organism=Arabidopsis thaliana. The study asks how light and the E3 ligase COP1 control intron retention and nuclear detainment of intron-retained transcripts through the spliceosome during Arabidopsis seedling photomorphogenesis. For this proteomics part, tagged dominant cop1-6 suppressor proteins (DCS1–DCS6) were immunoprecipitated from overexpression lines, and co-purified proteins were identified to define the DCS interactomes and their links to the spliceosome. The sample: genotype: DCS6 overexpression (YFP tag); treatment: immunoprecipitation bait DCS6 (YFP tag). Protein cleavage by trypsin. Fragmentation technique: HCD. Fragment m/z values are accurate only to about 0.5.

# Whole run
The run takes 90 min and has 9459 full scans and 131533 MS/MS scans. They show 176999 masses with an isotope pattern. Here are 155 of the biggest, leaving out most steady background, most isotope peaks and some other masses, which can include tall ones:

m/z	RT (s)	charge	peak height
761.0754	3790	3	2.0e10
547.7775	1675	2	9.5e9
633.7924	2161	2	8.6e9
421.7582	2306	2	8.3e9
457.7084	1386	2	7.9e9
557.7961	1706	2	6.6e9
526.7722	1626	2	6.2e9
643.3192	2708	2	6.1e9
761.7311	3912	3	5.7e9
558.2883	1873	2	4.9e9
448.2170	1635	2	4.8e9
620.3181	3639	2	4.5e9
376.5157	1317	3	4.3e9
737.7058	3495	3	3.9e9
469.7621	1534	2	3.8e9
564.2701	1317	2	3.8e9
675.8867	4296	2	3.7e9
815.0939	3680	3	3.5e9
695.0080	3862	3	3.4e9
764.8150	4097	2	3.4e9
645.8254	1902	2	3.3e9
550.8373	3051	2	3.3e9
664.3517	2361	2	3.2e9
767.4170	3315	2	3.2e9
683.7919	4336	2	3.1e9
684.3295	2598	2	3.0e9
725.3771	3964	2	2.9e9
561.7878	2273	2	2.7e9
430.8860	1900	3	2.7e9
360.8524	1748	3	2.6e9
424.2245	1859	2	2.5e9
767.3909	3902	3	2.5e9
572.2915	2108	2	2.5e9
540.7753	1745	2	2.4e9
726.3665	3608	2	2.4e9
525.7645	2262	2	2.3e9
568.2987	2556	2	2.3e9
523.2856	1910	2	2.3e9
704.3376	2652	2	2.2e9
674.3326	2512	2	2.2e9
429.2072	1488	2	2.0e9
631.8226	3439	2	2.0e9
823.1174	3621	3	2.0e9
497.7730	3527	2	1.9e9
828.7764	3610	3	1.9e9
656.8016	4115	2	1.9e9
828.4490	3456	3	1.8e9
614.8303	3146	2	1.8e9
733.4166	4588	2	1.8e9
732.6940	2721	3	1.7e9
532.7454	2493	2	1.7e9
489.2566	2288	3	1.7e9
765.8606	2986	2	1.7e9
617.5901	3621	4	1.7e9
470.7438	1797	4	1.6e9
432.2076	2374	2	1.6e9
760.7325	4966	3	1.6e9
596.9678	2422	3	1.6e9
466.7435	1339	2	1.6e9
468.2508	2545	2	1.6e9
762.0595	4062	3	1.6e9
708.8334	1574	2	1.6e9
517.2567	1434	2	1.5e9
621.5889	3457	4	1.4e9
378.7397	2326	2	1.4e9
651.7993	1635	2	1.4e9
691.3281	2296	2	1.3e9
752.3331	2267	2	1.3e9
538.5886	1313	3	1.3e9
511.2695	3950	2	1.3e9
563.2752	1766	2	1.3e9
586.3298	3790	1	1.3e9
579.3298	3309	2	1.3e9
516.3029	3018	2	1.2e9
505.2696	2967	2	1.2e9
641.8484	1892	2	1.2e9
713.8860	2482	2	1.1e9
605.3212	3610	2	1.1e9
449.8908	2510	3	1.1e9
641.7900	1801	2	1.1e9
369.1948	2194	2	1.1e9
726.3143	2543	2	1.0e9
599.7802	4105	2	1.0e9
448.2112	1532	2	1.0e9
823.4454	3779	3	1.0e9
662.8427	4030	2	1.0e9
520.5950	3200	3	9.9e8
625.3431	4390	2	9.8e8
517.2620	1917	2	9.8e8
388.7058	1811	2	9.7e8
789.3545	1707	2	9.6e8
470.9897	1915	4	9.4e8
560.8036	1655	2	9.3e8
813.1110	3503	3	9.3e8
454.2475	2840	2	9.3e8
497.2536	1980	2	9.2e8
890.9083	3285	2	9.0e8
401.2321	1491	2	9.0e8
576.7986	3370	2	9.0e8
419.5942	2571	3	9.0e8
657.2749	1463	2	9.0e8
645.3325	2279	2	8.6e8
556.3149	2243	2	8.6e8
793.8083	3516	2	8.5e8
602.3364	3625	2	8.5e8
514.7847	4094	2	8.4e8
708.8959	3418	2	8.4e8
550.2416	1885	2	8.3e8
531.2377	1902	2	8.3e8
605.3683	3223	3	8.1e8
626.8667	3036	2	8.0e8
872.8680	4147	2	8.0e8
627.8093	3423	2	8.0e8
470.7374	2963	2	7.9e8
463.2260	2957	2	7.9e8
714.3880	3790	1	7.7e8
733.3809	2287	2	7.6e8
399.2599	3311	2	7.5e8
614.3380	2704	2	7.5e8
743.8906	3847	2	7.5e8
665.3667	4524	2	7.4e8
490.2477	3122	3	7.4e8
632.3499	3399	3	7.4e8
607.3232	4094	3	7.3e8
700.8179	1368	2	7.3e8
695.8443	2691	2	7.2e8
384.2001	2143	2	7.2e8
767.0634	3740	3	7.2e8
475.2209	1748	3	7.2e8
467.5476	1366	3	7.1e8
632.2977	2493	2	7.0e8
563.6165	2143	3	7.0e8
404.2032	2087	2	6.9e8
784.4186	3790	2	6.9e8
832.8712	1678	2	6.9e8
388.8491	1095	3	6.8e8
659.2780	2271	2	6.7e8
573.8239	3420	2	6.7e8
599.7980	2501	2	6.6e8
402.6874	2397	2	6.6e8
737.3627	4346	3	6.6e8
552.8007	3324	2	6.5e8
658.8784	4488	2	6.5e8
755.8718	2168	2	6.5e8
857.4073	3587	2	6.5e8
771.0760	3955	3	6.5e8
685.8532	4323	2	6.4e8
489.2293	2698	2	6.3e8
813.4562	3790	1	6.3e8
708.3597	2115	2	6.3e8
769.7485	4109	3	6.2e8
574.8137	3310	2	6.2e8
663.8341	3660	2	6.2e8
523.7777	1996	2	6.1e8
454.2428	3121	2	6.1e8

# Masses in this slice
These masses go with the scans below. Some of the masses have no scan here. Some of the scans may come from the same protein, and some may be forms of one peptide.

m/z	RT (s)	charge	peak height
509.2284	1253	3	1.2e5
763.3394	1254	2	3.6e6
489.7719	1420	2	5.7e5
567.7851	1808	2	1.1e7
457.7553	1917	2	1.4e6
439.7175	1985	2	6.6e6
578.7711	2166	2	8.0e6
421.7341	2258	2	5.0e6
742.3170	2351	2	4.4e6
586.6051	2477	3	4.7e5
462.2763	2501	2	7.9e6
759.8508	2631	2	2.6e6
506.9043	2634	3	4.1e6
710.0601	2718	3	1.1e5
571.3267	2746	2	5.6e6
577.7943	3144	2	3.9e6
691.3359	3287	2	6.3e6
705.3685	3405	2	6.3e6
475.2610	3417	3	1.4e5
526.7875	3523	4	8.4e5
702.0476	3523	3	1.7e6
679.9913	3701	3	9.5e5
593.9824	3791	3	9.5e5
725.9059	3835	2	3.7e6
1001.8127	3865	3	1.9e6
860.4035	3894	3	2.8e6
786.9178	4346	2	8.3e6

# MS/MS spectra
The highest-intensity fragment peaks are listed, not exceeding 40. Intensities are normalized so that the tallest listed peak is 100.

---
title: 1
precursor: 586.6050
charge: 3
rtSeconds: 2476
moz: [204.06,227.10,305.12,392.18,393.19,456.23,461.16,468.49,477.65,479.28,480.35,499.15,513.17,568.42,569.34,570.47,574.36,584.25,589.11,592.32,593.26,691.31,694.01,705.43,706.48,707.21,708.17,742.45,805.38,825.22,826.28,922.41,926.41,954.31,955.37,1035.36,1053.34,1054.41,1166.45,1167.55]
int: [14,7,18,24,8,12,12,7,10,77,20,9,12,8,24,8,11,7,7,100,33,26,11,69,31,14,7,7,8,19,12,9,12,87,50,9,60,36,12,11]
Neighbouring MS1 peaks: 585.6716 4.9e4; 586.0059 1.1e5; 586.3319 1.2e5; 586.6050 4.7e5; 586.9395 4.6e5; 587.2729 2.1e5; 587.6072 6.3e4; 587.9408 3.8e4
Peak annotations: 204.06 is y2 +GK, 305.12 is y3 +T, 392.18 is y4 +S, 479.28 is y5 +S, 592.32 is y6 +L, 705.43 is y7 +L, 499.15 is b4, 825.22 is b8, 954.31 is b9 +E, 477.65 is b9(2+), 1053.34 is b10 +V, 1166.45 is b11 +L, 461.16 is y5-H2O, 574.36 is y6-H2O, 468.49 is b9-H2O(2+), 1035.36 is b10-H2O, 393.19 is y4 13C, 480.35 is y5 13C, 593.26 is y6 13C, 706.48 is y7 13C, 826.28 is b8 13C, 955.37 is b9 13C, 1054.41 is b10 13C, 1167.55 is b11 13C
Peptide: MDDHPGGDEVLLSSTGK, probability 99%
Source protein: Cytochrome b5 isoform E (CYTB5-E, Q42342)

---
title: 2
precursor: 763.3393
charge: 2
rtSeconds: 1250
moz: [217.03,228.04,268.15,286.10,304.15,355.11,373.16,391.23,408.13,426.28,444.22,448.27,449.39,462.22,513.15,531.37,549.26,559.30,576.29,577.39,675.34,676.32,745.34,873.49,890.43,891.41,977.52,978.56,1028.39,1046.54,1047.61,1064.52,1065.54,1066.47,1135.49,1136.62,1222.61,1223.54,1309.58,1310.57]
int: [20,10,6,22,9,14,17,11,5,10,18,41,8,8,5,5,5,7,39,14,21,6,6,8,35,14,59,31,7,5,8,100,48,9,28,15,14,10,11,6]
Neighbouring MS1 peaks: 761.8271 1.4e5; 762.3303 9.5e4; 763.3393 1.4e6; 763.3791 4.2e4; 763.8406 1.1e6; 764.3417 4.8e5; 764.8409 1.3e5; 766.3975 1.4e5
Peak annotations: 448.27 is y4, 576.29 is y5 +Q, 675.34 is y6 +V, 890.43 is y8 +QS, 977.52 is y9 +S, 1064.52 is y10 +S, 1222.61 is y12 +SA, 1309.58 is y13 +S, 217.03 is b2 +DT, 462.22 is b5 +SSA, 549.26 is b6 +S, 745.34 is y7-NH3, 873.49 is y8-NH3, 1046.54 is y10-H2O, 286.10 is b3-H2O, 444.22 is b5-H2O, 531.37 is b6-H2O, 304.15 is b3 or y2, 373.16 is b4-H2O or y3-H2O, 391.23 is y3 or b4, 1135.49 is b12 or y11, 449.39 is y4 13C, 577.39 is y5 13C, 676.32 is y6 13C, 891.41 is y8 13C, 978.56 is y9 13C, 1065.54 is y10 13C, 1223.54 is y12 13C, 1310.57 is y13 13C
Peptide: DTSSASSQSVQGSER, probability 99%
Source protein: Alpha/beta-Hydrolases superfamily protein (C7A10.830, O23227)

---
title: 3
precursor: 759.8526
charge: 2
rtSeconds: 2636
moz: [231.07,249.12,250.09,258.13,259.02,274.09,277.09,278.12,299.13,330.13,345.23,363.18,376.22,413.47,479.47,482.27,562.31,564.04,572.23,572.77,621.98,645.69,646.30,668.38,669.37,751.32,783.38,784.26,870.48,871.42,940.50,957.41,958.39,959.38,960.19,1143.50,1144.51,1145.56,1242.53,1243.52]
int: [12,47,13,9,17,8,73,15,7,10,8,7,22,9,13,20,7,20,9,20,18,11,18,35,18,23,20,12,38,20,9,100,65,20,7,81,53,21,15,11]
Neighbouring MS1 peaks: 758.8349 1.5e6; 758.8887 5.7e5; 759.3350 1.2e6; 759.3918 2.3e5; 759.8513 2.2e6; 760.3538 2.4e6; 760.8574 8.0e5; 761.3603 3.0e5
Peak annotations: 274.09 is y2 +VR, 345.23 is y3 +A, 482.27 is y4 +H, 668.38 is y6 +GE, 783.38 is y7 +D, 870.48 is y8 +S, 957.41 is y9 +S, 479.47 is y9(2+), 1143.50 is y10 +W, 572.23 is y10(2+), 1242.53 is y11 +V, 621.98 is y11(2+), 277.09 is b2 +EF, 376.22 is b3 +V, 562.31 is b4 +W, 940.50 is y9-NH3, 259.02 is b2-H2O, 249.12 is a2, 669.37 is y6 13C, 784.26 is y7 13C, 871.42 is y8 13C, 958.39 is y9 13C, 1144.51 is y10 13C, 1243.52 is y11 13C
Peptide: EFVWSSDGEHAVR, probability 99%
Source protein: Coatomer subunit beta'-1 (At1g79990, Q9CAA0)

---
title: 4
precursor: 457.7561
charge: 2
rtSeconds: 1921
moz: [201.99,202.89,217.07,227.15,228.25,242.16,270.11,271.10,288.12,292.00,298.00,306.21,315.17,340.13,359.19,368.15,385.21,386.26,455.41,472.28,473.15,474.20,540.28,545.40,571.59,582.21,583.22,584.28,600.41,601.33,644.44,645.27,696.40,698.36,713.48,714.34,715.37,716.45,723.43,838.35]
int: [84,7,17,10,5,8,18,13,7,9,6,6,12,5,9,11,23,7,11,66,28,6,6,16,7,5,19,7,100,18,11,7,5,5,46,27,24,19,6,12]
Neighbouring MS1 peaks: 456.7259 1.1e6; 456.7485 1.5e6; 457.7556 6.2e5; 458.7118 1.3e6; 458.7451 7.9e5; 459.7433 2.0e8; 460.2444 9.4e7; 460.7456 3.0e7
Peak annotations: 288.12 is y2 +IR, 385.21 is y3 +P, 472.28 is y4 +S, 600.41 is y5 +Q, 713.48 is y6 +I, 201.99 is b2 +SN, 315.17 is b3 +I, 270.11 is y2-H2O, 368.15 is y3-NH3, 582.21 is y5-H2O, 583.22 is y5-NH3, 696.40 is y6-NH3, 298.00 is b3-NH3, 723.43 is b7-NH3, 386.26 is y3 13C, 473.15 is y4 13C, 584.28 is y5-NH3 13C, 601.33 is y5 13C, 714.34 is y6 13C
Peptide: SNIQSPIR, probability 99%
Source protein: Acylamino-acid-releasing enzyme (AARE, Q84LM4)

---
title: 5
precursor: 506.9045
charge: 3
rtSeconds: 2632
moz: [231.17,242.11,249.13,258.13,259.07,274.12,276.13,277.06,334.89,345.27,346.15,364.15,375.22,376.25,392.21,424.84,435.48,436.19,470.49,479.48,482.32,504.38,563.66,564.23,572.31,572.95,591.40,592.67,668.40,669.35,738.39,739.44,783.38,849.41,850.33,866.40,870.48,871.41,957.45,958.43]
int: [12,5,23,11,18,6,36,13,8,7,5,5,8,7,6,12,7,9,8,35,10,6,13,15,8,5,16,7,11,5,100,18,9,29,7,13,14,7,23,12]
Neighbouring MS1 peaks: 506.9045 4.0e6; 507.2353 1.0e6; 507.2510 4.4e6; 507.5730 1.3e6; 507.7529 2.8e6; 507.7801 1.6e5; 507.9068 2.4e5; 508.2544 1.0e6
The same neutral mass as scan 3, at another charge and at about the same time. Recurring here: scan 3's y3, y4, y6, y7, y8, y9, y9(2+) and y10(2+).
Peak annotations: 274.12 is y2 +VR, 345.27 is y3 +A, 482.32 is y4 +H, 668.40 is y6 +GE, 334.89 is y6(2+), 783.38 is y7 +D, 392.21 is y7(2+), 870.48 is y8 +S, 436.19 is y8(2+), 957.45 is y9 +S, 479.48 is y9(2+), 572.31 is y10(2+) +W, 259.07 is b2-H2O, 249.13 is a2, 669.35 is y6 13C, 871.41 is y8 13C, 958.43 is y9 13C
Peptide: EFVWSSDGEHAVR, probability 99%
Source protein: Coatomer subunit beta'-1 (At1g79990, Q9CAA0)

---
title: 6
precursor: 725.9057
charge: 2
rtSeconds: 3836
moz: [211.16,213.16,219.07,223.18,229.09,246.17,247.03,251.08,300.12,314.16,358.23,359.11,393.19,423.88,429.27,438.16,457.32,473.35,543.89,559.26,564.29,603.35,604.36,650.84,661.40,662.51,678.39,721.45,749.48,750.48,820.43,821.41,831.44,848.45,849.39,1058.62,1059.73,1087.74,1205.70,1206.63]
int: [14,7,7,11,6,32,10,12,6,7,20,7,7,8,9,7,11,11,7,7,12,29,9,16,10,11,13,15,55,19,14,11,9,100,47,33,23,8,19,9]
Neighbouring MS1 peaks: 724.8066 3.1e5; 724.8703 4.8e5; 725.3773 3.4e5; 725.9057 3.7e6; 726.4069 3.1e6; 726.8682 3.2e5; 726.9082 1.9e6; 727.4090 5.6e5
Peak annotations: 246.17 is y2 +VQ, 393.19 is y3 +F, 603.35 is y5 +PI, 564.29 is b5, 678.39 is b6 +N, 749.48 is b7 +A, 848.45 is b8 +V, 473.35 is b9(2+) +P, 1058.62 is b10 +I, 1205.70 is b11 +F, 229.09 is y2-NH3, 661.40 is b6-NH3, 831.44 is b8-NH3, 721.45 is a7, 604.36 is y5 13C, 750.48 is b7 13C, 849.39 is b8 13C, 1059.73 is b10 13C, 1206.63 is b11 13C
Peptide: VVIDHNAVPIFVQ, probability 99%
Source protein: Importin subunit alpha-1 (IMPA1, Q96321)

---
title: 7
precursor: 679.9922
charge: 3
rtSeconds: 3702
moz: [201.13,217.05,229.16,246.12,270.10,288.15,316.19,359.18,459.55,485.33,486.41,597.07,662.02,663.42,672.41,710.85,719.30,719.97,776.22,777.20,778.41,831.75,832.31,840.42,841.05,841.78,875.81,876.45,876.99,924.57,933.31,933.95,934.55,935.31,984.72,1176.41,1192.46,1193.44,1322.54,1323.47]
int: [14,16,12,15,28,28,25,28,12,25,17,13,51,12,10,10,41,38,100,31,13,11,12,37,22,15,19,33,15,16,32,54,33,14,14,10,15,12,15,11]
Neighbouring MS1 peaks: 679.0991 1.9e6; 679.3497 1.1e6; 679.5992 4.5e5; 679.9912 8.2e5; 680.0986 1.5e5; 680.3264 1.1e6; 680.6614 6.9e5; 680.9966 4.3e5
Peak annotations: 246.12 is y2 +VK, 832.31 is y7, 1322.54 is y11, 662.02 is y11(2+), 719.30 is y12(2+) +D, 776.22 is y13(2+) +I, 875.81 is y15(2+) +AE, 933.31 is y16(2+) +D, 288.15 is b3 +ATD, 229.16 is y2-NH3, 924.57 is y16-H2O(2+), 270.10 is b3-H2O, 359.18 is y3 or b4, 840.42 is y14(2+) or b15(2+), 1323.47 is y11 13C
Peptide: ATDAEIDFDDLSRDDLVK, probability 99%
Source protein: GrpE protein homolog 1, mitochondrial (Mge1, Q9FLP3)

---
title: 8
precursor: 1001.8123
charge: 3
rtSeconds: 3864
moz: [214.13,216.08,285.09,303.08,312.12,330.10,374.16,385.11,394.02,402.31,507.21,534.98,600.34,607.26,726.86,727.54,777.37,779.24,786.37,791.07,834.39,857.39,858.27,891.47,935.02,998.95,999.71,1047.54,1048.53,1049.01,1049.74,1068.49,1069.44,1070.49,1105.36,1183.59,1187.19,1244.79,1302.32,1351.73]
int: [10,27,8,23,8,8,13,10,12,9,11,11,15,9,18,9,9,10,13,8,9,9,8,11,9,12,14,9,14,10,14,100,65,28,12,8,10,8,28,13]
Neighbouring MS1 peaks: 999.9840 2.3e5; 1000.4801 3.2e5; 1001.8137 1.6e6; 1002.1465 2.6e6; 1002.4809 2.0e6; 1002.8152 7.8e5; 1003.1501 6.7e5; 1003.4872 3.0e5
Peak annotations: 600.34 is y4, 786.37 is y6 +GE, 394.02 is y6(2+), 857.39 is y7 +A, 1068.49 is y9 +PN, 534.98 is y9(2+), 1183.59 is y10 +D, 726.86 is y13(2+) +PAT, 791.07 is y14(2+) +K, 834.39 is y15(2+) +S, 998.95 is y18(2+) +ESI, 1048.53 is y19(2+) +V, 1105.36 is y20(2+) +L, 303.08 is b3 +STN, 402.31 is b4 +V, 285.09 is b3-H2O, 385.11 is b4-NH3, 777.37 is b7-H2O, 374.16 is a4, 1069.44 is y9 13C
Peptide: STNVDDYLVESISKPATDPNAGEVYYR, probability 99%
Source protein: Alpha/beta-Hydrolases superfamily protein (C7A10.830, O23227)

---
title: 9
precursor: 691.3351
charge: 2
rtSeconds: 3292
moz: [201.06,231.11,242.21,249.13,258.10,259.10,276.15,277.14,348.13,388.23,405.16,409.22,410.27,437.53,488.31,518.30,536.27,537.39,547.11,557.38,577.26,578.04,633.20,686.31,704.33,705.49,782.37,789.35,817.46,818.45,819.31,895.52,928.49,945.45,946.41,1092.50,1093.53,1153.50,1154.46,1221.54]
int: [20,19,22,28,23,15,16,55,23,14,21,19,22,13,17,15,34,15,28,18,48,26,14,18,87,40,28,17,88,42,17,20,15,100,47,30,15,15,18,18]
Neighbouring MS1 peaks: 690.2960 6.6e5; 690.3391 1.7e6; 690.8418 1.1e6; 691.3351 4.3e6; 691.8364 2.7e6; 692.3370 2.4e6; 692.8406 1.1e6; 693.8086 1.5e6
Peak annotations: 258.10 is b2 +KE, 536.27 is b4 +DY, 633.20 is b5 +P, 704.33 is b6 +A, 817.46 is b7 +I, 409.22 is b7(2+), 945.45 is b8 +Q, 1092.50 is b9 +F, 1221.54 is b10 +E, 518.30 is b4-H2O, 686.31 is b6-H2O, 928.49 is b8-NH3, 537.39 is b4 13C, 705.49 is b6 13C, 818.45 is b7 13C, 946.41 is b8 13C, 1093.53 is b9 13C
Peptide: KEDYPAIQFEAA, probability 99%
Source protein: Importin subunit alpha-1 (IMPA1, Q96321)

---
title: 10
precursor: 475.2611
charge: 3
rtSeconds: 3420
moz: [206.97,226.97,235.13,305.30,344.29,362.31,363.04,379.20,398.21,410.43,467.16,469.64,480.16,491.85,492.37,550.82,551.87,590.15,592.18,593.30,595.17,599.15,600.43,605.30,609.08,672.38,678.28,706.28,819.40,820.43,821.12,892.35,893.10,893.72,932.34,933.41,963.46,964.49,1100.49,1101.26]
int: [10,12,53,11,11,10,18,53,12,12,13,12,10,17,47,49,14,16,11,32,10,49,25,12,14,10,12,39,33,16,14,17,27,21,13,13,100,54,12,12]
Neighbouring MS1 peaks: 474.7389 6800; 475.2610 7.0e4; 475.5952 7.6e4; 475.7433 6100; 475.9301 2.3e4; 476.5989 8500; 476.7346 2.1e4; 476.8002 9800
Peak annotations: 379.20 is y3 +GFR, 492.37 is y4 +L, 605.30 is y5 +L, 892.35 is y8 +GDD, 963.46 is y9 +A, 1100.49 is y10 +H, 550.82 is y10(2+), 599.15 is y11(2+) +P, 226.97 is b2 +II, 819.40 is b8, 410.43 is b8(2+), 932.34 is b9 +L, 467.16 is b9(2+), 820.43 is b8 13C, 964.49 is y9 13C
Peptide: IIPHAGDDLLGFR, probability 99%
Source protein: hypothetical protein (At3g58630, A0A384LCJ3)

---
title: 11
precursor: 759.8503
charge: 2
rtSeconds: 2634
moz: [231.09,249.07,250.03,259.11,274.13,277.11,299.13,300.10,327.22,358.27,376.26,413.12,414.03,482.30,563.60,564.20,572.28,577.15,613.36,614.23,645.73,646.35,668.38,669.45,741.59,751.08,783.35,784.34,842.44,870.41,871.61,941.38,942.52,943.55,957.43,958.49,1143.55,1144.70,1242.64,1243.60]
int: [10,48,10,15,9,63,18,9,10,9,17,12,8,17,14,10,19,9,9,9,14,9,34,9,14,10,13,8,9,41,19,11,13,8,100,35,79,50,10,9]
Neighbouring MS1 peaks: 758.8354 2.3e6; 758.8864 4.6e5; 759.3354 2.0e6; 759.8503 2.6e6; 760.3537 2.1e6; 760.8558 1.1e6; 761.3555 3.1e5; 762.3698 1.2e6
The same precursor as scan 3 and at about the same time. Shared peaks include that scan's y4, y6, y7, y8, y9, y10, y10(2+) and y11.
Peak annotations: 274.13 is y2 +VR, 482.30 is y4 +HA, 668.38 is y6 +GE, 783.35 is y7 +D, 870.41 is y8 +S, 957.43 is y9 +S, 1143.55 is y10 +W, 572.28 is y10(2+), 1242.64 is y11 +V, 277.11 is b2 +EF, 376.26 is b3 +V, 327.22 is y3-H2O, 259.11 is b2-H2O, 358.27 is b3-H2O, 249.07 is a2, 751.08 is precursor-H2O(2+), 669.45 is y6 13C, 784.34 is y7 13C, 958.49 is y9 13C, 1144.70 is y10 13C, 1243.60 is y11 13C
Peptide: EFVWSSDGEHAVR, probability 99%
Source protein: Coatomer subunit beta'-1 (At1g79990, Q9CAA0)

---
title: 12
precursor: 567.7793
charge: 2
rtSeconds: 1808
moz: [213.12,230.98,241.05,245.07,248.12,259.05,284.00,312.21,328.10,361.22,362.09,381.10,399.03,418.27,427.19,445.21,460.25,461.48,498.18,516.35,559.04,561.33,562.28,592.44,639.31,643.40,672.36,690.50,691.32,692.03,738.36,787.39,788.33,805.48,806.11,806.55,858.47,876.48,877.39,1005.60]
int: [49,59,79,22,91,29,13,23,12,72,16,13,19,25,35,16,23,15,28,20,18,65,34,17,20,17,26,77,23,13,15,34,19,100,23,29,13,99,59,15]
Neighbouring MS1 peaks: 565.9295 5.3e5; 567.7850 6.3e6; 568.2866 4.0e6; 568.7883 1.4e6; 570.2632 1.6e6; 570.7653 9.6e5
Peak annotations: 248.12 is y2 +TK, 361.22 is y3 +I, 460.25 is y4 +V, 561.33 is y5 +T, 690.50 is y6 +E, 805.48 is y7 +D, 876.48 is y8 +A, 1005.60 is y9 +E, 259.05 is b2 +EE, 445.21 is b4 +AD, 672.36 is y6-H2O, 858.47 is y8-H2O, 241.05 is b2-H2O, 312.21 is b3-H2O, 427.19 is b4-H2O, 230.98 is a2, 559.04 is precursor-H2O(2+), 362.09 is y3 13C, 691.32 is y6 13C, 877.39 is y8 13C
Peptide: EEADETVITK, probability 99%
Source protein: Alpha/beta-Hydrolases superfamily protein (C7A10.830, O23227)

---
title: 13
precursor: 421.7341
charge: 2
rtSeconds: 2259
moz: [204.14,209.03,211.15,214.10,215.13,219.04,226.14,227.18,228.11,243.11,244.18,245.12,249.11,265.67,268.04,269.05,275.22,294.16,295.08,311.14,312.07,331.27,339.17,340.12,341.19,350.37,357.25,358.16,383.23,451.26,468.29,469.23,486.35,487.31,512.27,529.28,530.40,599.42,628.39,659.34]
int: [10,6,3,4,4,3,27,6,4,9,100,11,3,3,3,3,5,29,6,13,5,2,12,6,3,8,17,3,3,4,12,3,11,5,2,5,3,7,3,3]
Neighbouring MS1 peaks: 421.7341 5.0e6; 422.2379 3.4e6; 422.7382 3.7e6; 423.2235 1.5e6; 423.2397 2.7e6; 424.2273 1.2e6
Peak annotations: 244.18 is y2 +PK, 486.35 is y4 +EL, 599.42 is b5, 226.14 is y2-H2O, 339.17 is b3-H2O, 357.25 is b3 or y3, 468.29 is b4-H2O or y4-H2O, 487.31 is y4 13C
Peptide: (ac)-QVSELPK, probability 95%
Source protein: Uncharacterized protein (At3g16117, B3H624)

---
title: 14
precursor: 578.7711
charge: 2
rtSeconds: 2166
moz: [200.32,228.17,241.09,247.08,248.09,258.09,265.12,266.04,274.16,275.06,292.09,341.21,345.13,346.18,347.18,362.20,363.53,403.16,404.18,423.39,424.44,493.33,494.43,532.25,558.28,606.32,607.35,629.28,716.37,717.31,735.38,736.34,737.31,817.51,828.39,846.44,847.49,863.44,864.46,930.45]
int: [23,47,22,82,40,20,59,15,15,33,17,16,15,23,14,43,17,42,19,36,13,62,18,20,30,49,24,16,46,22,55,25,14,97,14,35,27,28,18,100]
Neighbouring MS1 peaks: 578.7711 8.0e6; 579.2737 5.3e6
Peak annotations: no ion series assigned
Peptide: none found

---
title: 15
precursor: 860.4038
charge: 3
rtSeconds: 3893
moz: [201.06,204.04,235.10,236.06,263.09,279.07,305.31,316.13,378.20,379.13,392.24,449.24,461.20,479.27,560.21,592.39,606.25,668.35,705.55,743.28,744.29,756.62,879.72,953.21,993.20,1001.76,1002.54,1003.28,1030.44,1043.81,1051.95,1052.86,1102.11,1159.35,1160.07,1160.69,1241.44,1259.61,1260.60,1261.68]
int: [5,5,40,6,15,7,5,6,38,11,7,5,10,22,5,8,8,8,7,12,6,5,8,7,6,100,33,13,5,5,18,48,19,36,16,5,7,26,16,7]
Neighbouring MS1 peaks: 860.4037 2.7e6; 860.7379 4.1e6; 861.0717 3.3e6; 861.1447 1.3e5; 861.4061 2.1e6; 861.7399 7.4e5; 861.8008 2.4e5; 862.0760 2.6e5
Relative to scan 1, the neutral mass is about 821.40 Da heavier. Shared peaks include that scan's y2, y3, y4, y5, y6 and y7.
Peak annotations: 204.04 is y2 +GK, 305.31 is y3 +T, 392.24 is y4 +S, 479.27 is y5 +S, 592.39 is y6 +L, 705.55 is y7 +L, 1259.61 is y13, 756.62 is y15(2+) +DH, 953.21 is y18(2+) +FMD, 1001.76 is y19(2+) +P, 668.35 is y19(3+), 1051.95 is y20(2+) +T, 1159.35 is y22(2+) +DV, 263.09 is b2 +VY, 378.20 is b3 +D, 461.20 is y5-H2O, 560.21 is b5-H2O, 235.10 is a2, 449.24 is a4, 379.13 is b3 13C, 1260.60 is y13 13C
Peptide: VYDVTPFMDDHPGGDEVLLSSTGK, probability 99%
Source protein: Cytochrome b5 isoform E (CYTB5-E, Q42342)

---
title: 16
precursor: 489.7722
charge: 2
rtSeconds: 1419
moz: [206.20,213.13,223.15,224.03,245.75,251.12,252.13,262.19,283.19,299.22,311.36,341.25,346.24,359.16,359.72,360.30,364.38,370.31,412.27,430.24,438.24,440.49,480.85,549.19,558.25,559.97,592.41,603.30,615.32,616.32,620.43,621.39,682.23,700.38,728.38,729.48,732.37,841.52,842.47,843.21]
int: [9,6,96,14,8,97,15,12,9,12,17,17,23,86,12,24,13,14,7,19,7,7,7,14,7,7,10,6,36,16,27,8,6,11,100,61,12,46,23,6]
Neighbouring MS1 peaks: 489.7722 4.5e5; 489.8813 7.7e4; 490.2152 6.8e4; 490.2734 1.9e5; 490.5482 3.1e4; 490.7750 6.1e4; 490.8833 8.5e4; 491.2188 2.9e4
Peak annotations: 262.19 is y2 +DK, 359.16 is y3 +P, 430.24 is y4 +A, 558.25 is y5 +Q, 615.32 is y6 +G, 728.38 is y7 +I, 841.52 is y8 +L, 251.12 is b2 +HL, 364.38 is b3 +I, 549.19 is b5 +GQ, 620.43 is b6 +A, 341.25 is y3-H2O, 412.27 is y4-H2O, 346.24 is b3-H2O, 603.30 is b6-NH3, 700.38 is b7-NH3, 223.15 is a2, 592.41 is a6, 480.85 is precursor-H2O(2+), 616.32 is y6 13C, 621.39 is b6 13C, 729.48 is y7 13C, 842.47 is y8 13C
Peptide: HLIGQAPDK, probability 99%
Source protein: Acylamino-acid-releasing enzyme (AARE, Q84LM4)

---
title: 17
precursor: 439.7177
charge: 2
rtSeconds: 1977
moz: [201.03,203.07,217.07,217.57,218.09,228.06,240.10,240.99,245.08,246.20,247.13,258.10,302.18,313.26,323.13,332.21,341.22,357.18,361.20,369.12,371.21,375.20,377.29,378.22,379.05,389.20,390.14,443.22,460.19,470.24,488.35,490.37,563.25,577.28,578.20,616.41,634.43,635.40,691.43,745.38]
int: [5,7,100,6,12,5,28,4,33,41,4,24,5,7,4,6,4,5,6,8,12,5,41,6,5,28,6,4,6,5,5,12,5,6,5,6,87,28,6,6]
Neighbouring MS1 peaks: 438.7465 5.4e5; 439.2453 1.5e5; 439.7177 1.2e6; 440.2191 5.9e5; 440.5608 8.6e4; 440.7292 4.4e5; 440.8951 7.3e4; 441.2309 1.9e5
Peak annotations: 246.20 is y2 +VK, 377.29 is y3 +M, 490.37 is y4 +I, 634.43 is y6 +GS, 245.08 is b2 +DE, 302.18 is b3 +G, 389.20 is b4 +S, 616.41 is y6-H2O, 745.38 is y7-H2O, 371.21 is b4-H2O, 217.07 is a2, 361.20 is a4, 378.22 is y3 13C, 390.14 is b4 13C, 635.40 is y6 13C
Peptide: DEGSIMVK, probability 99%
Source protein: Coatomer subunit beta'-1 (At1g79990, Q9CAA0)

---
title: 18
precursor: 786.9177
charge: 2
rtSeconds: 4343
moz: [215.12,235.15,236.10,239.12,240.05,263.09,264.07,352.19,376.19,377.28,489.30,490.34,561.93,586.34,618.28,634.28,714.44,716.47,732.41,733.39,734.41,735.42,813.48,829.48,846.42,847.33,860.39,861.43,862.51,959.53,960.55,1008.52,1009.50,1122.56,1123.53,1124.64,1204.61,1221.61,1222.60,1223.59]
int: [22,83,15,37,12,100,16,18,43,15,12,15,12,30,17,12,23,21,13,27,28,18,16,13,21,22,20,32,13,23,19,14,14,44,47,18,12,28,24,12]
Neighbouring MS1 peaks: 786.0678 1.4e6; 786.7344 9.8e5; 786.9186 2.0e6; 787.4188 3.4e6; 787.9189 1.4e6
Peak annotations: 239.12 is y2 +GY, 352.19 is y3 +I, 263.09 is b2 +VY, 376.19 is b3 +L, 489.30 is b4 +I, 732.41 is b6 +DK, 861.43 is b7 +E, 1008.52 is b8 +F, 1122.56 is b9 +N, 561.93 is b9(2+), 1221.61 is b10 +V, 586.34 is b5-H2O, 714.44 is b6-H2O, 1204.61 is b10-NH3, 235.15 is a2, 377.28 is b3 13C, 862.51 is b7 13C, 1222.60 is b10 13C
Peptide: VYLIDKEFNVIGY, probability 99%
Source protein: Coatomer subunit beta'-1 (At1g79990, Q9CAA0)

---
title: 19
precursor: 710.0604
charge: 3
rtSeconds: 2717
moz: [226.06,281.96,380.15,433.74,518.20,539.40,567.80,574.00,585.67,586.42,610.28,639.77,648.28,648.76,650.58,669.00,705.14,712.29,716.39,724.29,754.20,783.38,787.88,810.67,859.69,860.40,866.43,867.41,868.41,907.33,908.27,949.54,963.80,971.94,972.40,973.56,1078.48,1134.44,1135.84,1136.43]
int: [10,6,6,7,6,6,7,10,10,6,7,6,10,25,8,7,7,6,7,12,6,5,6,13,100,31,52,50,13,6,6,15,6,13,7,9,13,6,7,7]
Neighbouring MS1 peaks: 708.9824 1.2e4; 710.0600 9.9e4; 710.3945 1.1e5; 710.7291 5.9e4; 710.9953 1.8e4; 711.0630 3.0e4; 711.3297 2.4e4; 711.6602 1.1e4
Peak annotations: 866.43 is y8, 433.74 is y8(2+), 669.00 is y12(2+), 810.67 is y14(2+) +HF, 859.69 is y15(2+) +P, 971.94 is y17(2+) +PQ, 648.76 is y17(3+), 907.33 is b8, 518.20 is b9(2+) +Q, 1134.44 is b10 +V
Peptide: GKPQPHFDQVKPALPALER, probability 99%
Source protein: Importin subunit alpha-1 (IMPA1, Q96321)

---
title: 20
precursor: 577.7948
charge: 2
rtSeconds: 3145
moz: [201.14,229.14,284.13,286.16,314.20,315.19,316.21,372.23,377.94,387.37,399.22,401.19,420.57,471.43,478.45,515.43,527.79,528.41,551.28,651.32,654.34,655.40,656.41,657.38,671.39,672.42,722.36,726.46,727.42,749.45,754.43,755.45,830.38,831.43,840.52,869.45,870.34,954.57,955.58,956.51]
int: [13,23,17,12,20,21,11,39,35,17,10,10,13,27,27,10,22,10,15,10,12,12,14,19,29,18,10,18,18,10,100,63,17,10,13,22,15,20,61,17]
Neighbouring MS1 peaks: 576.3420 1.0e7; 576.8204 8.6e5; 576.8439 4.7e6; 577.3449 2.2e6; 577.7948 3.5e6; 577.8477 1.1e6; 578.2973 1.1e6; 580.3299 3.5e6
Peak annotations: 315.19 is y3 +PAK, 372.23 is y4 +G, 471.43 is y5 +V, 657.38 is y6 +W, 754.43 is y7 +P, 377.94 is y7(2+), 869.45 is y8 +D, 286.16 is b3 +GDL, 401.19 is b4 +D, 840.52 is b8, 201.14 is y2-NH3, 755.45 is y7 13C, 870.34 is y8 13C
Peptide: GDLDPWVGPAK, probability 99%
Source protein: Alpha/beta-Hydrolases superfamily protein (C7A10.830, O23227)

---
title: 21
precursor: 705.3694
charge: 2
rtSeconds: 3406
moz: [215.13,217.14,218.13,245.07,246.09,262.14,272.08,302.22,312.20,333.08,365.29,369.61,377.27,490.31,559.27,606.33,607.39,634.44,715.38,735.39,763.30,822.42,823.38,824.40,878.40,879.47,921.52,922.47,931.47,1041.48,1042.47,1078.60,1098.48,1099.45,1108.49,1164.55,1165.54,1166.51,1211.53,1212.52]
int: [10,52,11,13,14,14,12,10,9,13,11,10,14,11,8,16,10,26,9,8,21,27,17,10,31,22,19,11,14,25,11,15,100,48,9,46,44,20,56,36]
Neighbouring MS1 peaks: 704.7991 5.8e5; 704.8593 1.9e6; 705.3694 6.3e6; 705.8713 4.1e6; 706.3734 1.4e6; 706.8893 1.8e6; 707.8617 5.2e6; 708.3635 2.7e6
Compared with scan 17, the neutral mass is about 531.30 Da heavier. Shared peaks include that scan's y2, y3, y4 and y6.
Peak annotations: 246.09 is y2 +VK, 377.27 is y3 +M, 490.31 is y4 +I, 634.44 is y6 +GS, 763.30 is y7 +E, 878.40 is y8 +D, 1041.48 is y9 +Y, 1098.48 is y10 +G, 1211.53 is y11 +I, 606.33 is y11(2+), 312.20 is b3 +VVI, 1164.55 is b11, 559.27 is y5-H2O, 879.47 is y8 13C, 1042.47 is y9 13C, 1099.45 is y10 13C, 1212.52 is y11 13C
Peptide: VVIGYDEGSIMVK, probability 99%
Source protein: Coatomer subunit beta'-1 (At1g79990, Q9CAA0)

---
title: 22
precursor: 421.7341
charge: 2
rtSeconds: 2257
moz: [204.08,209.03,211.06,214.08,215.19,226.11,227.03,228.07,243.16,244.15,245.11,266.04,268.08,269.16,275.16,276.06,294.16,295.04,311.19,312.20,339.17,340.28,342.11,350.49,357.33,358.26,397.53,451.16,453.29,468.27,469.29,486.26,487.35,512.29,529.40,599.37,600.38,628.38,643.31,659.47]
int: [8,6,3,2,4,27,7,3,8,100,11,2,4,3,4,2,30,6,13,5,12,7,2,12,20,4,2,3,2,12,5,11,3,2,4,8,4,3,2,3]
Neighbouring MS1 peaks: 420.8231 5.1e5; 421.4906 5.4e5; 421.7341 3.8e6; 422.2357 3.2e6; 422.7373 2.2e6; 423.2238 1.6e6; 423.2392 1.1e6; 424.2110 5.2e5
Peak annotations: 244.15 is y2 +PK, 357.33 is y3 +L, 599.37 is b5, 226.11 is y2-H2O, 339.17 is b3-H2O, 468.27 is b4-H2O, 486.26 is b4 or y4, 358.26 is y3 13C, 600.38 is b5 13C
Peptide: (ac)-QVSELPK, probability 60%
Source protein: Uncharacterized protein (At3g16117, B3H624), if the peptide is right

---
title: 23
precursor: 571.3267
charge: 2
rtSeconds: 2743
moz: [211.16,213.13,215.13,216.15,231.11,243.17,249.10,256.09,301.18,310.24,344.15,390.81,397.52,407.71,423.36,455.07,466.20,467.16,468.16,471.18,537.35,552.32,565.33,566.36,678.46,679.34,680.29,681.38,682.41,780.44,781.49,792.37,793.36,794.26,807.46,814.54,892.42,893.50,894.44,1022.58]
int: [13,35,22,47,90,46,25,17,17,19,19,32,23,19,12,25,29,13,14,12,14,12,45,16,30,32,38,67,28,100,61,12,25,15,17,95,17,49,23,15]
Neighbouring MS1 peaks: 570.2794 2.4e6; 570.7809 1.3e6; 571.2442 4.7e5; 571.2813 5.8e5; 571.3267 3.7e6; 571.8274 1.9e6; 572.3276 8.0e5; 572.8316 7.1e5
Peak annotations: 249.10 is y2 +ET, 216.15 is b2 +SK, 471.18 is b5 +PAS, 681.38 is b7 +PI, 780.44 is b8 +V, 390.81 is b8(2+), 893.50 is b9 +L, 1022.58 is b10 +E, 231.11 is y2-H2O, 344.15 is y3-H2O, 682.41 is b7 13C, 781.49 is b8 13C, 894.44 is b9 13C
Peptide: SKPASPIVLET, probability 99%
Source protein: Alpha/beta-Hydrolases superfamily protein (C7A10.830, O23227)

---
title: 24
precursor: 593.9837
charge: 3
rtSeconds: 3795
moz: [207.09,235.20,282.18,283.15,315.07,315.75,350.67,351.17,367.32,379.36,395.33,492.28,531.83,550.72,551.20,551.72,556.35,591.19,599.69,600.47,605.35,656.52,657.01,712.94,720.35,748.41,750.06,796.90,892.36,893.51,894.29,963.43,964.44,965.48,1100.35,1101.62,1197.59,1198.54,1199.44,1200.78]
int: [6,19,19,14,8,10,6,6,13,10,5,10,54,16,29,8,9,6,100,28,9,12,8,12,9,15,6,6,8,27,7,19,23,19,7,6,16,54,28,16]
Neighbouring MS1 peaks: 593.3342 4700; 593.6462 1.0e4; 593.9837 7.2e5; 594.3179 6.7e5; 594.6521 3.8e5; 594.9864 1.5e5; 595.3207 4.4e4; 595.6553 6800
Compared with scan 10, the neutral mass is about 356.17 Da heavier. Recurring here: scan 10's y3, y4, y5, y8, y9 and y10(2+).
Peak annotations: 379.36 is y3 +GFR, 492.28 is y4 +L, 605.35 is y5 +L, 720.35 is y6 +D, 892.36 is y8 +GD, 963.43 is y9 +A, 551.20 is y10(2+) +H, 1197.59 is y11 +P, 599.69 is y11(2+), 796.90 is y15(2+)
Peptide: TSPAIIPHAGDDLLGFR, probability 99%
Source protein: hypothetical protein (At3g58630, A0A384LCJ3)

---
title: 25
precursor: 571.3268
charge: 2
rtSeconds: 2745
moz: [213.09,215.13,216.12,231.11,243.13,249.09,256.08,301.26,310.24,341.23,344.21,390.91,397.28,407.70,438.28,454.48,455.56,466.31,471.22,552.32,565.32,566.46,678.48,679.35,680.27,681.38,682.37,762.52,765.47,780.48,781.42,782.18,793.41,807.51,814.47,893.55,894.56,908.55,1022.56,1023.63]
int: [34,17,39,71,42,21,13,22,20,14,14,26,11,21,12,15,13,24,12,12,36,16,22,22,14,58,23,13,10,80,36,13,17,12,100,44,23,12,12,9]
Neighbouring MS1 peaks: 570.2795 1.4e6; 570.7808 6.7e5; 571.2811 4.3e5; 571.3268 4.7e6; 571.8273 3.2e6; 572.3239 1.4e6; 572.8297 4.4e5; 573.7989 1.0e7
The same precursor as scan 23 and at about the same time. Recurring here: that scan's b2, b5, b7, b8, b8(2+), b9, b10 and y2.
Peak annotations: 249.09 is y2 +ET, 216.12 is b2 +SK, 471.22 is b5 +PAS, 681.38 is b7 +PI, 341.23 is b7(2+), 780.48 is b8 +V, 390.91 is b8(2+), 893.55 is b9 +L, 1022.56 is b10 +E, 231.11 is y2-H2O, 344.21 is y3-H2O, 762.52 is b8-H2O, 682.37 is b7 13C, 781.42 is b8 13C, 894.56 is b9 13C, 1023.63 is b10 13C
Peptide: SKPASPIVLET, probability 99%
Source protein: Alpha/beta-Hydrolases superfamily protein (C7A10.830, O23227)

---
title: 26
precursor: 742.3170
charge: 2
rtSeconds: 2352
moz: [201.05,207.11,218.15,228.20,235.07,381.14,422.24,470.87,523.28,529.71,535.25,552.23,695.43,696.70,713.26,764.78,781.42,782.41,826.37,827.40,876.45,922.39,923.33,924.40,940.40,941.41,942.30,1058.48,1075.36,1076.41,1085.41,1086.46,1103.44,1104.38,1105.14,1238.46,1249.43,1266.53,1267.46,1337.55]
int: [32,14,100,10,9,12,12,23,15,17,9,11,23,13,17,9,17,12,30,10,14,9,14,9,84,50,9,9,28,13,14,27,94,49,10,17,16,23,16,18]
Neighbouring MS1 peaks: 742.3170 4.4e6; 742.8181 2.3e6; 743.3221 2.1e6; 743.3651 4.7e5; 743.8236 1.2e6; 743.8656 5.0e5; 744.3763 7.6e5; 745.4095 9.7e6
Peak annotations: 218.15 is y2 +AQ, 381.14 is y3 +Y, 228.20 is b2 +NL, 422.24 is b4 +GH, 523.28 is b5 +T, 695.43 is b7 +GD, 826.37 is b8 +M, 940.40 is b9 +N, 470.87 is b9(2+), 1103.44 is b10 +Y, 1266.53 is b11 +Y, 1337.55 is b12 +A, 201.05 is y2-NH3, 1238.46 is y11-H2O, 922.39 is b9-H2O, 923.33 is b9-NH3, 1085.41 is b10-H2O, 1086.46 is b10-NH3, 1249.43 is b11-NH3, 552.23 is b10(2+) or a6, 827.40 is b8 13C, 924.40 is b9-NH3 13C, 941.41 is b9 13C, 1104.38 is b10 13C, 1267.46 is b11 13C
Peptide: NLGHTGDMNYYAQ, probability 99%
Source protein: Importin subunit alpha-1 (IMPA1, Q96321)

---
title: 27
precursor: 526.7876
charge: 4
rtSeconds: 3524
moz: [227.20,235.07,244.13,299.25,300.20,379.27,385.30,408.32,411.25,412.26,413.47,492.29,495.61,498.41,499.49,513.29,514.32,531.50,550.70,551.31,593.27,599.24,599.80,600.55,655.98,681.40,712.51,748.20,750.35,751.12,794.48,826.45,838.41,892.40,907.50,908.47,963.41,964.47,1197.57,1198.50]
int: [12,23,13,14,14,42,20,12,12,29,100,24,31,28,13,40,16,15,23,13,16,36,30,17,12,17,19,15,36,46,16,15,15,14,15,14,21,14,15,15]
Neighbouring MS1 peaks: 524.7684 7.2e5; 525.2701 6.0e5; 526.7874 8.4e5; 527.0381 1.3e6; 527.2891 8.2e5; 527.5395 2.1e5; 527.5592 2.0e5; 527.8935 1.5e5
Relative to scan 24, this peptide measures about 324.19 Da heavier. Recurring here: scan 24's y3, y4, y8, y9, y11 and y11(2+).
Peak annotations: 379.27 is y3 +GFR, 492.29 is y4 +L, 892.40 is y8, 963.41 is y9 +A, 550.70 is y10(2+) +H, 1197.57 is y11 +P, 599.24 is y11(2+), 655.98 is y12(2+) +I, 712.51 is y13(2+) +I, 748.20 is y14(2+) +A, 531.50 is y15(3+) +P, 513.29 is b5, 681.40 is b7 +PA, 794.48 is b8 +I, 907.50 is b9 +I, 750.35 is b15(2+), 408.32 is b4-H2O, 593.27 is b6-NH3, 514.32 is b5 13C, 964.47 is y9 13C
Peptide: RPATSPAIIPHAGDDLLGFR, probability 99%
Source protein: hypothetical protein (At3g58630, A0A384LCJ3)

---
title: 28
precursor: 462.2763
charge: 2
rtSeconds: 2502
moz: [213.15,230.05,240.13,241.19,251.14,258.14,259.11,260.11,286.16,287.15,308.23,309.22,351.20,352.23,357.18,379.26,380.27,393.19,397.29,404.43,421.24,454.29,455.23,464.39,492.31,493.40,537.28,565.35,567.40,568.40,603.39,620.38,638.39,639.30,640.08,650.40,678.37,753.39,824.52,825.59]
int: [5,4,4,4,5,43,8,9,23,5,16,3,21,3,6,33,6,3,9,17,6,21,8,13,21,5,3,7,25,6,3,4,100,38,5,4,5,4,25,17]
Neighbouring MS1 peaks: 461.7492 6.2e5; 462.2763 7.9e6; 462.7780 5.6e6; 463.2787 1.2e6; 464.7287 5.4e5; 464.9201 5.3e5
Peak annotations: 260.11 is y2 +IK, 397.29 is y3 +H, 454.29 is y4 +G, 567.40 is y5 +I, 638.39 is y6 +A, 824.52 is y7 +W, 286.16 is b2 +VW, 357.18 is b3 +A, 379.26 is y3-H2O, 620.38 is y6-H2O, 258.14 is a2, 455.23 is y4 13C, 568.40 is y5 13C, 639.30 is y6 13C, 825.59 is y7 13C
Peptide: VWAIGHIK, probability 99%
Source protein: Coatomer subunit beta'-1 (At1g79990, Q9CAA0)

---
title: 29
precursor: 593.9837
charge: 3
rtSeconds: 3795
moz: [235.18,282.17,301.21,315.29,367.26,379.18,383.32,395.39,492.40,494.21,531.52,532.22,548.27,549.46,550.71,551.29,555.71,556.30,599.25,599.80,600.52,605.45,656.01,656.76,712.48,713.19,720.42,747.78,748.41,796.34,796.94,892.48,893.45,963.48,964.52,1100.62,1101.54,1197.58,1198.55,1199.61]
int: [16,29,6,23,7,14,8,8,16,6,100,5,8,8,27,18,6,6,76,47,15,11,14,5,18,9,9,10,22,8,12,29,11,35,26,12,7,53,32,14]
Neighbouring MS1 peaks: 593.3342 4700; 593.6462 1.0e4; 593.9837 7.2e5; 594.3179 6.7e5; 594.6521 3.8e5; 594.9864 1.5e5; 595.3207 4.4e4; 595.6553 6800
Same precursor as scan 24 and at about the same time. The peaks in common include that scan's y4, y5, y6, y8, y9, y10(2+), y11 and y11(2+).
Peak annotations: 379.18 is y3 +GFR, 492.40 is y4 +L, 605.45 is y5 +L, 720.42 is y6 +D, 892.48 is y8 +GD, 963.48 is y9 +A, 1100.62 is y10 +H, 550.71 is y10(2+), 1197.58 is y11 +P, 599.25 is y11(2+), 656.01 is y12(2+) +I, 712.48 is y13(2+) +I, 747.78 is y14(2+) +A, 796.34 is y15(2+) +P, 893.45 is y8 13C, 964.52 is y9 13C, 1101.54 is y10 13C, 1198.55 is y11 13C
Peptide: TSPAIIPHAGDDLLGFR, probability 99%
Source protein: hypothetical protein (At3g58630, A0A384LCJ3)

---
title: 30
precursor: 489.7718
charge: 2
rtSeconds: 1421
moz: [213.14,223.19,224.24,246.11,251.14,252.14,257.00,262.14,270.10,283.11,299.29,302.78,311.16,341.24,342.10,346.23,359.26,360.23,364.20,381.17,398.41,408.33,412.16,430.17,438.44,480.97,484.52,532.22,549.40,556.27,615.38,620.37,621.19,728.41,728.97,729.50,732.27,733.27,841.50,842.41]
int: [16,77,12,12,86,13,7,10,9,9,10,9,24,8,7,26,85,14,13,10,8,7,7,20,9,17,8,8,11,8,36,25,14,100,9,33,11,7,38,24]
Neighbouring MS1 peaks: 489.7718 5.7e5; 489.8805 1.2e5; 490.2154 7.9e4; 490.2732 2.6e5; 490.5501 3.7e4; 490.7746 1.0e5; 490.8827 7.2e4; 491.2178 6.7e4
Same precursor as scan 16 and at about the same time. Recurring here: scan 16's b5, b6, y2, y3, y4, y6, y7 and y8.
Peak annotations: 262.14 is y2 +DK, 359.26 is y3 +P, 430.17 is y4 +A, 615.38 is y6 +GQ, 728.41 is y7 +I, 841.50 is y8 +L, 251.14 is b2 +HL, 364.20 is b3 +I, 549.40 is b5 +GQ, 620.37 is b6 +A, 341.24 is y3-H2O, 346.23 is b3-H2O, 532.22 is b5-NH3, 223.19 is a2, 480.97 is precursor-H2O(2+), 360.23 is y3 13C, 842.41 is y8 13C
Peptide: HLIGQAPDK, probability 99%
Source protein: Acylamino-acid-releasing enzyme (AARE, Q84LM4)

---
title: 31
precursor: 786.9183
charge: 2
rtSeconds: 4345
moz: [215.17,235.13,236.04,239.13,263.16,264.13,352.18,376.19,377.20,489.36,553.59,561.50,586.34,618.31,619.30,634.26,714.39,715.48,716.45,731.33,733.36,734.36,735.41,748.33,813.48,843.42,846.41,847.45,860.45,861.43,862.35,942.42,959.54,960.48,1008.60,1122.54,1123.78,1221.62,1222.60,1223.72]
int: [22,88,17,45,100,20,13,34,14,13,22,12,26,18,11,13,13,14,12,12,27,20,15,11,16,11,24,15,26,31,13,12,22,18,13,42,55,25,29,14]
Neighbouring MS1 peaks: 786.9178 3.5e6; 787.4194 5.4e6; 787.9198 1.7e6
Same precursor as scan 18 and at about the same time. Recurring here: that scan's b3, b4, b7, b8, b9, b10, y2 and y3.
Peak annotations: 239.13 is y2 +GY, 352.18 is y3 +I, 263.16 is b2 +VY, 376.19 is b3 +L, 489.36 is b4 +I, 861.43 is b7 +DKE, 1008.60 is b8 +F, 1122.54 is b9 +N, 1221.62 is b10 +V, 586.34 is b5-H2O, 714.39 is b6-H2O, 843.42 is b7-H2O, 235.13 is a2, 862.35 is b7 13C
Peptide: VYLIDKEFNVIGY, probability 99%
Source protein: Coatomer subunit beta'-1 (At1g79990, Q9CAA0)

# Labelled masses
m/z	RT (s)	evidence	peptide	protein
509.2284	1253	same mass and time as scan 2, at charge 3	DTSSASSQSVQGSER	C7A10.830
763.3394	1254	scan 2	DTSSASSQSVQGSER	C7A10.830
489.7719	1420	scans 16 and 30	HLIGQAPDK	AARE
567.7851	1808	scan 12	EEADETVITK	C7A10.830
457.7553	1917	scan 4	SNIQSPIR	AARE
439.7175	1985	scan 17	DEGSIMVK	At1g79990
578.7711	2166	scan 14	not assigned	-
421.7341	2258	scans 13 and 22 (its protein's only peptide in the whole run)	(ac)-QVSELPK	Uncharacterized protein (B3H624) (rests on one peptide)
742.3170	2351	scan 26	NLGHTGDMNYYAQ	IMPA1
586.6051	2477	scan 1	MDDHPGGDEVLLSSTGK	CYTB5-E
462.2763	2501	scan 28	VWAIGHIK	At1g79990
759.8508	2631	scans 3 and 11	EFVWSSDGEHAVR	At1g79990
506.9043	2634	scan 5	EFVWSSDGEHAVR	At1g79990
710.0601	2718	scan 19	GKPQPHFDQVKPALPALER	IMPA1
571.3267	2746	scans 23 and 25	SKPASPIVLET	C7A10.830
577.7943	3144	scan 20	GDLDPWVGPAK	C7A10.830
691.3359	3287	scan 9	KEDYPAIQFEAA	IMPA1
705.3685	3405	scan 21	VVIGYDEGSIMVK	At1g79990
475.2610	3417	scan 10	IIPHAGDDLLGFR	hypothetical protein (A0A384LCJ3)
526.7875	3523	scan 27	RPATSPAIIPHAGDDLLGFR	hypothetical protein (A0A384LCJ3)
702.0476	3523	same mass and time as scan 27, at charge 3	RPATSPAIIPHAGDDLLGFR	hypothetical protein (A0A384LCJ3)
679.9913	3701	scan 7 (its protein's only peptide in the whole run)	ATDAEIDFDDLSRDDLVK	Mge1 (rests on one peptide)
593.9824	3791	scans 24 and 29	TSPAIIPHAGDDLLGFR	hypothetical protein (A0A384LCJ3)
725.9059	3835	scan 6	VVIDHNAVPIFVQ	IMPA1
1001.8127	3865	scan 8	STNVDDYLVESISKPATDPNAGEVYYR	C7A10.830
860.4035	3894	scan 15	VYDVTPFMDDHPGGDEVLLSSTGK	CYTB5-E
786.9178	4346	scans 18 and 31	VYLIDKEFNVIGY	At1g79990

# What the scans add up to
- Scans 1 and 15: 2 peptides of Cytochrome b5 isoform E (CYTB5-E, Q42342). These scans cover residues 30-53 of its 134 residues.
- Scans 2, 8, 12, 20, 23 and 25: 5 peptides of Alpha/beta-Hydrolases superfamily protein (C7A10.830, O23227). These scans cover residues 59-73, 210-219, 258-284, 314-324 and 368-378 of its 378 residues.
- Scans 3, 5, 11, 17, 18, 21, 28 and 31: 5 peptides of Coatomer subunit beta'-1 (At1g79990, Q9CAA0). These scans cover residues 274-281, 286-298, 393-405 and 573-585 of its 920 residues.
- Scans 4, 16 and 30: 2 peptides of Acylamino-acid-releasing enzyme (AARE, Q84LM4). These scans cover residues 471-478 and 626-634 of its 764 residues.
- Scans 6, 9, 19 and 26: 4 peptides of Importin subunit alpha-1 (IMPA1, Q96321). These scans cover residues 126-137, 153-165, 231-249 and 448-460 of its 532 residues.
- Scans 10, 24, 27 and 29: 3 peptides of hypothetical protein (At3g58630, A0A384LCJ3). These scans cover residues 168-187 of its 321 residues.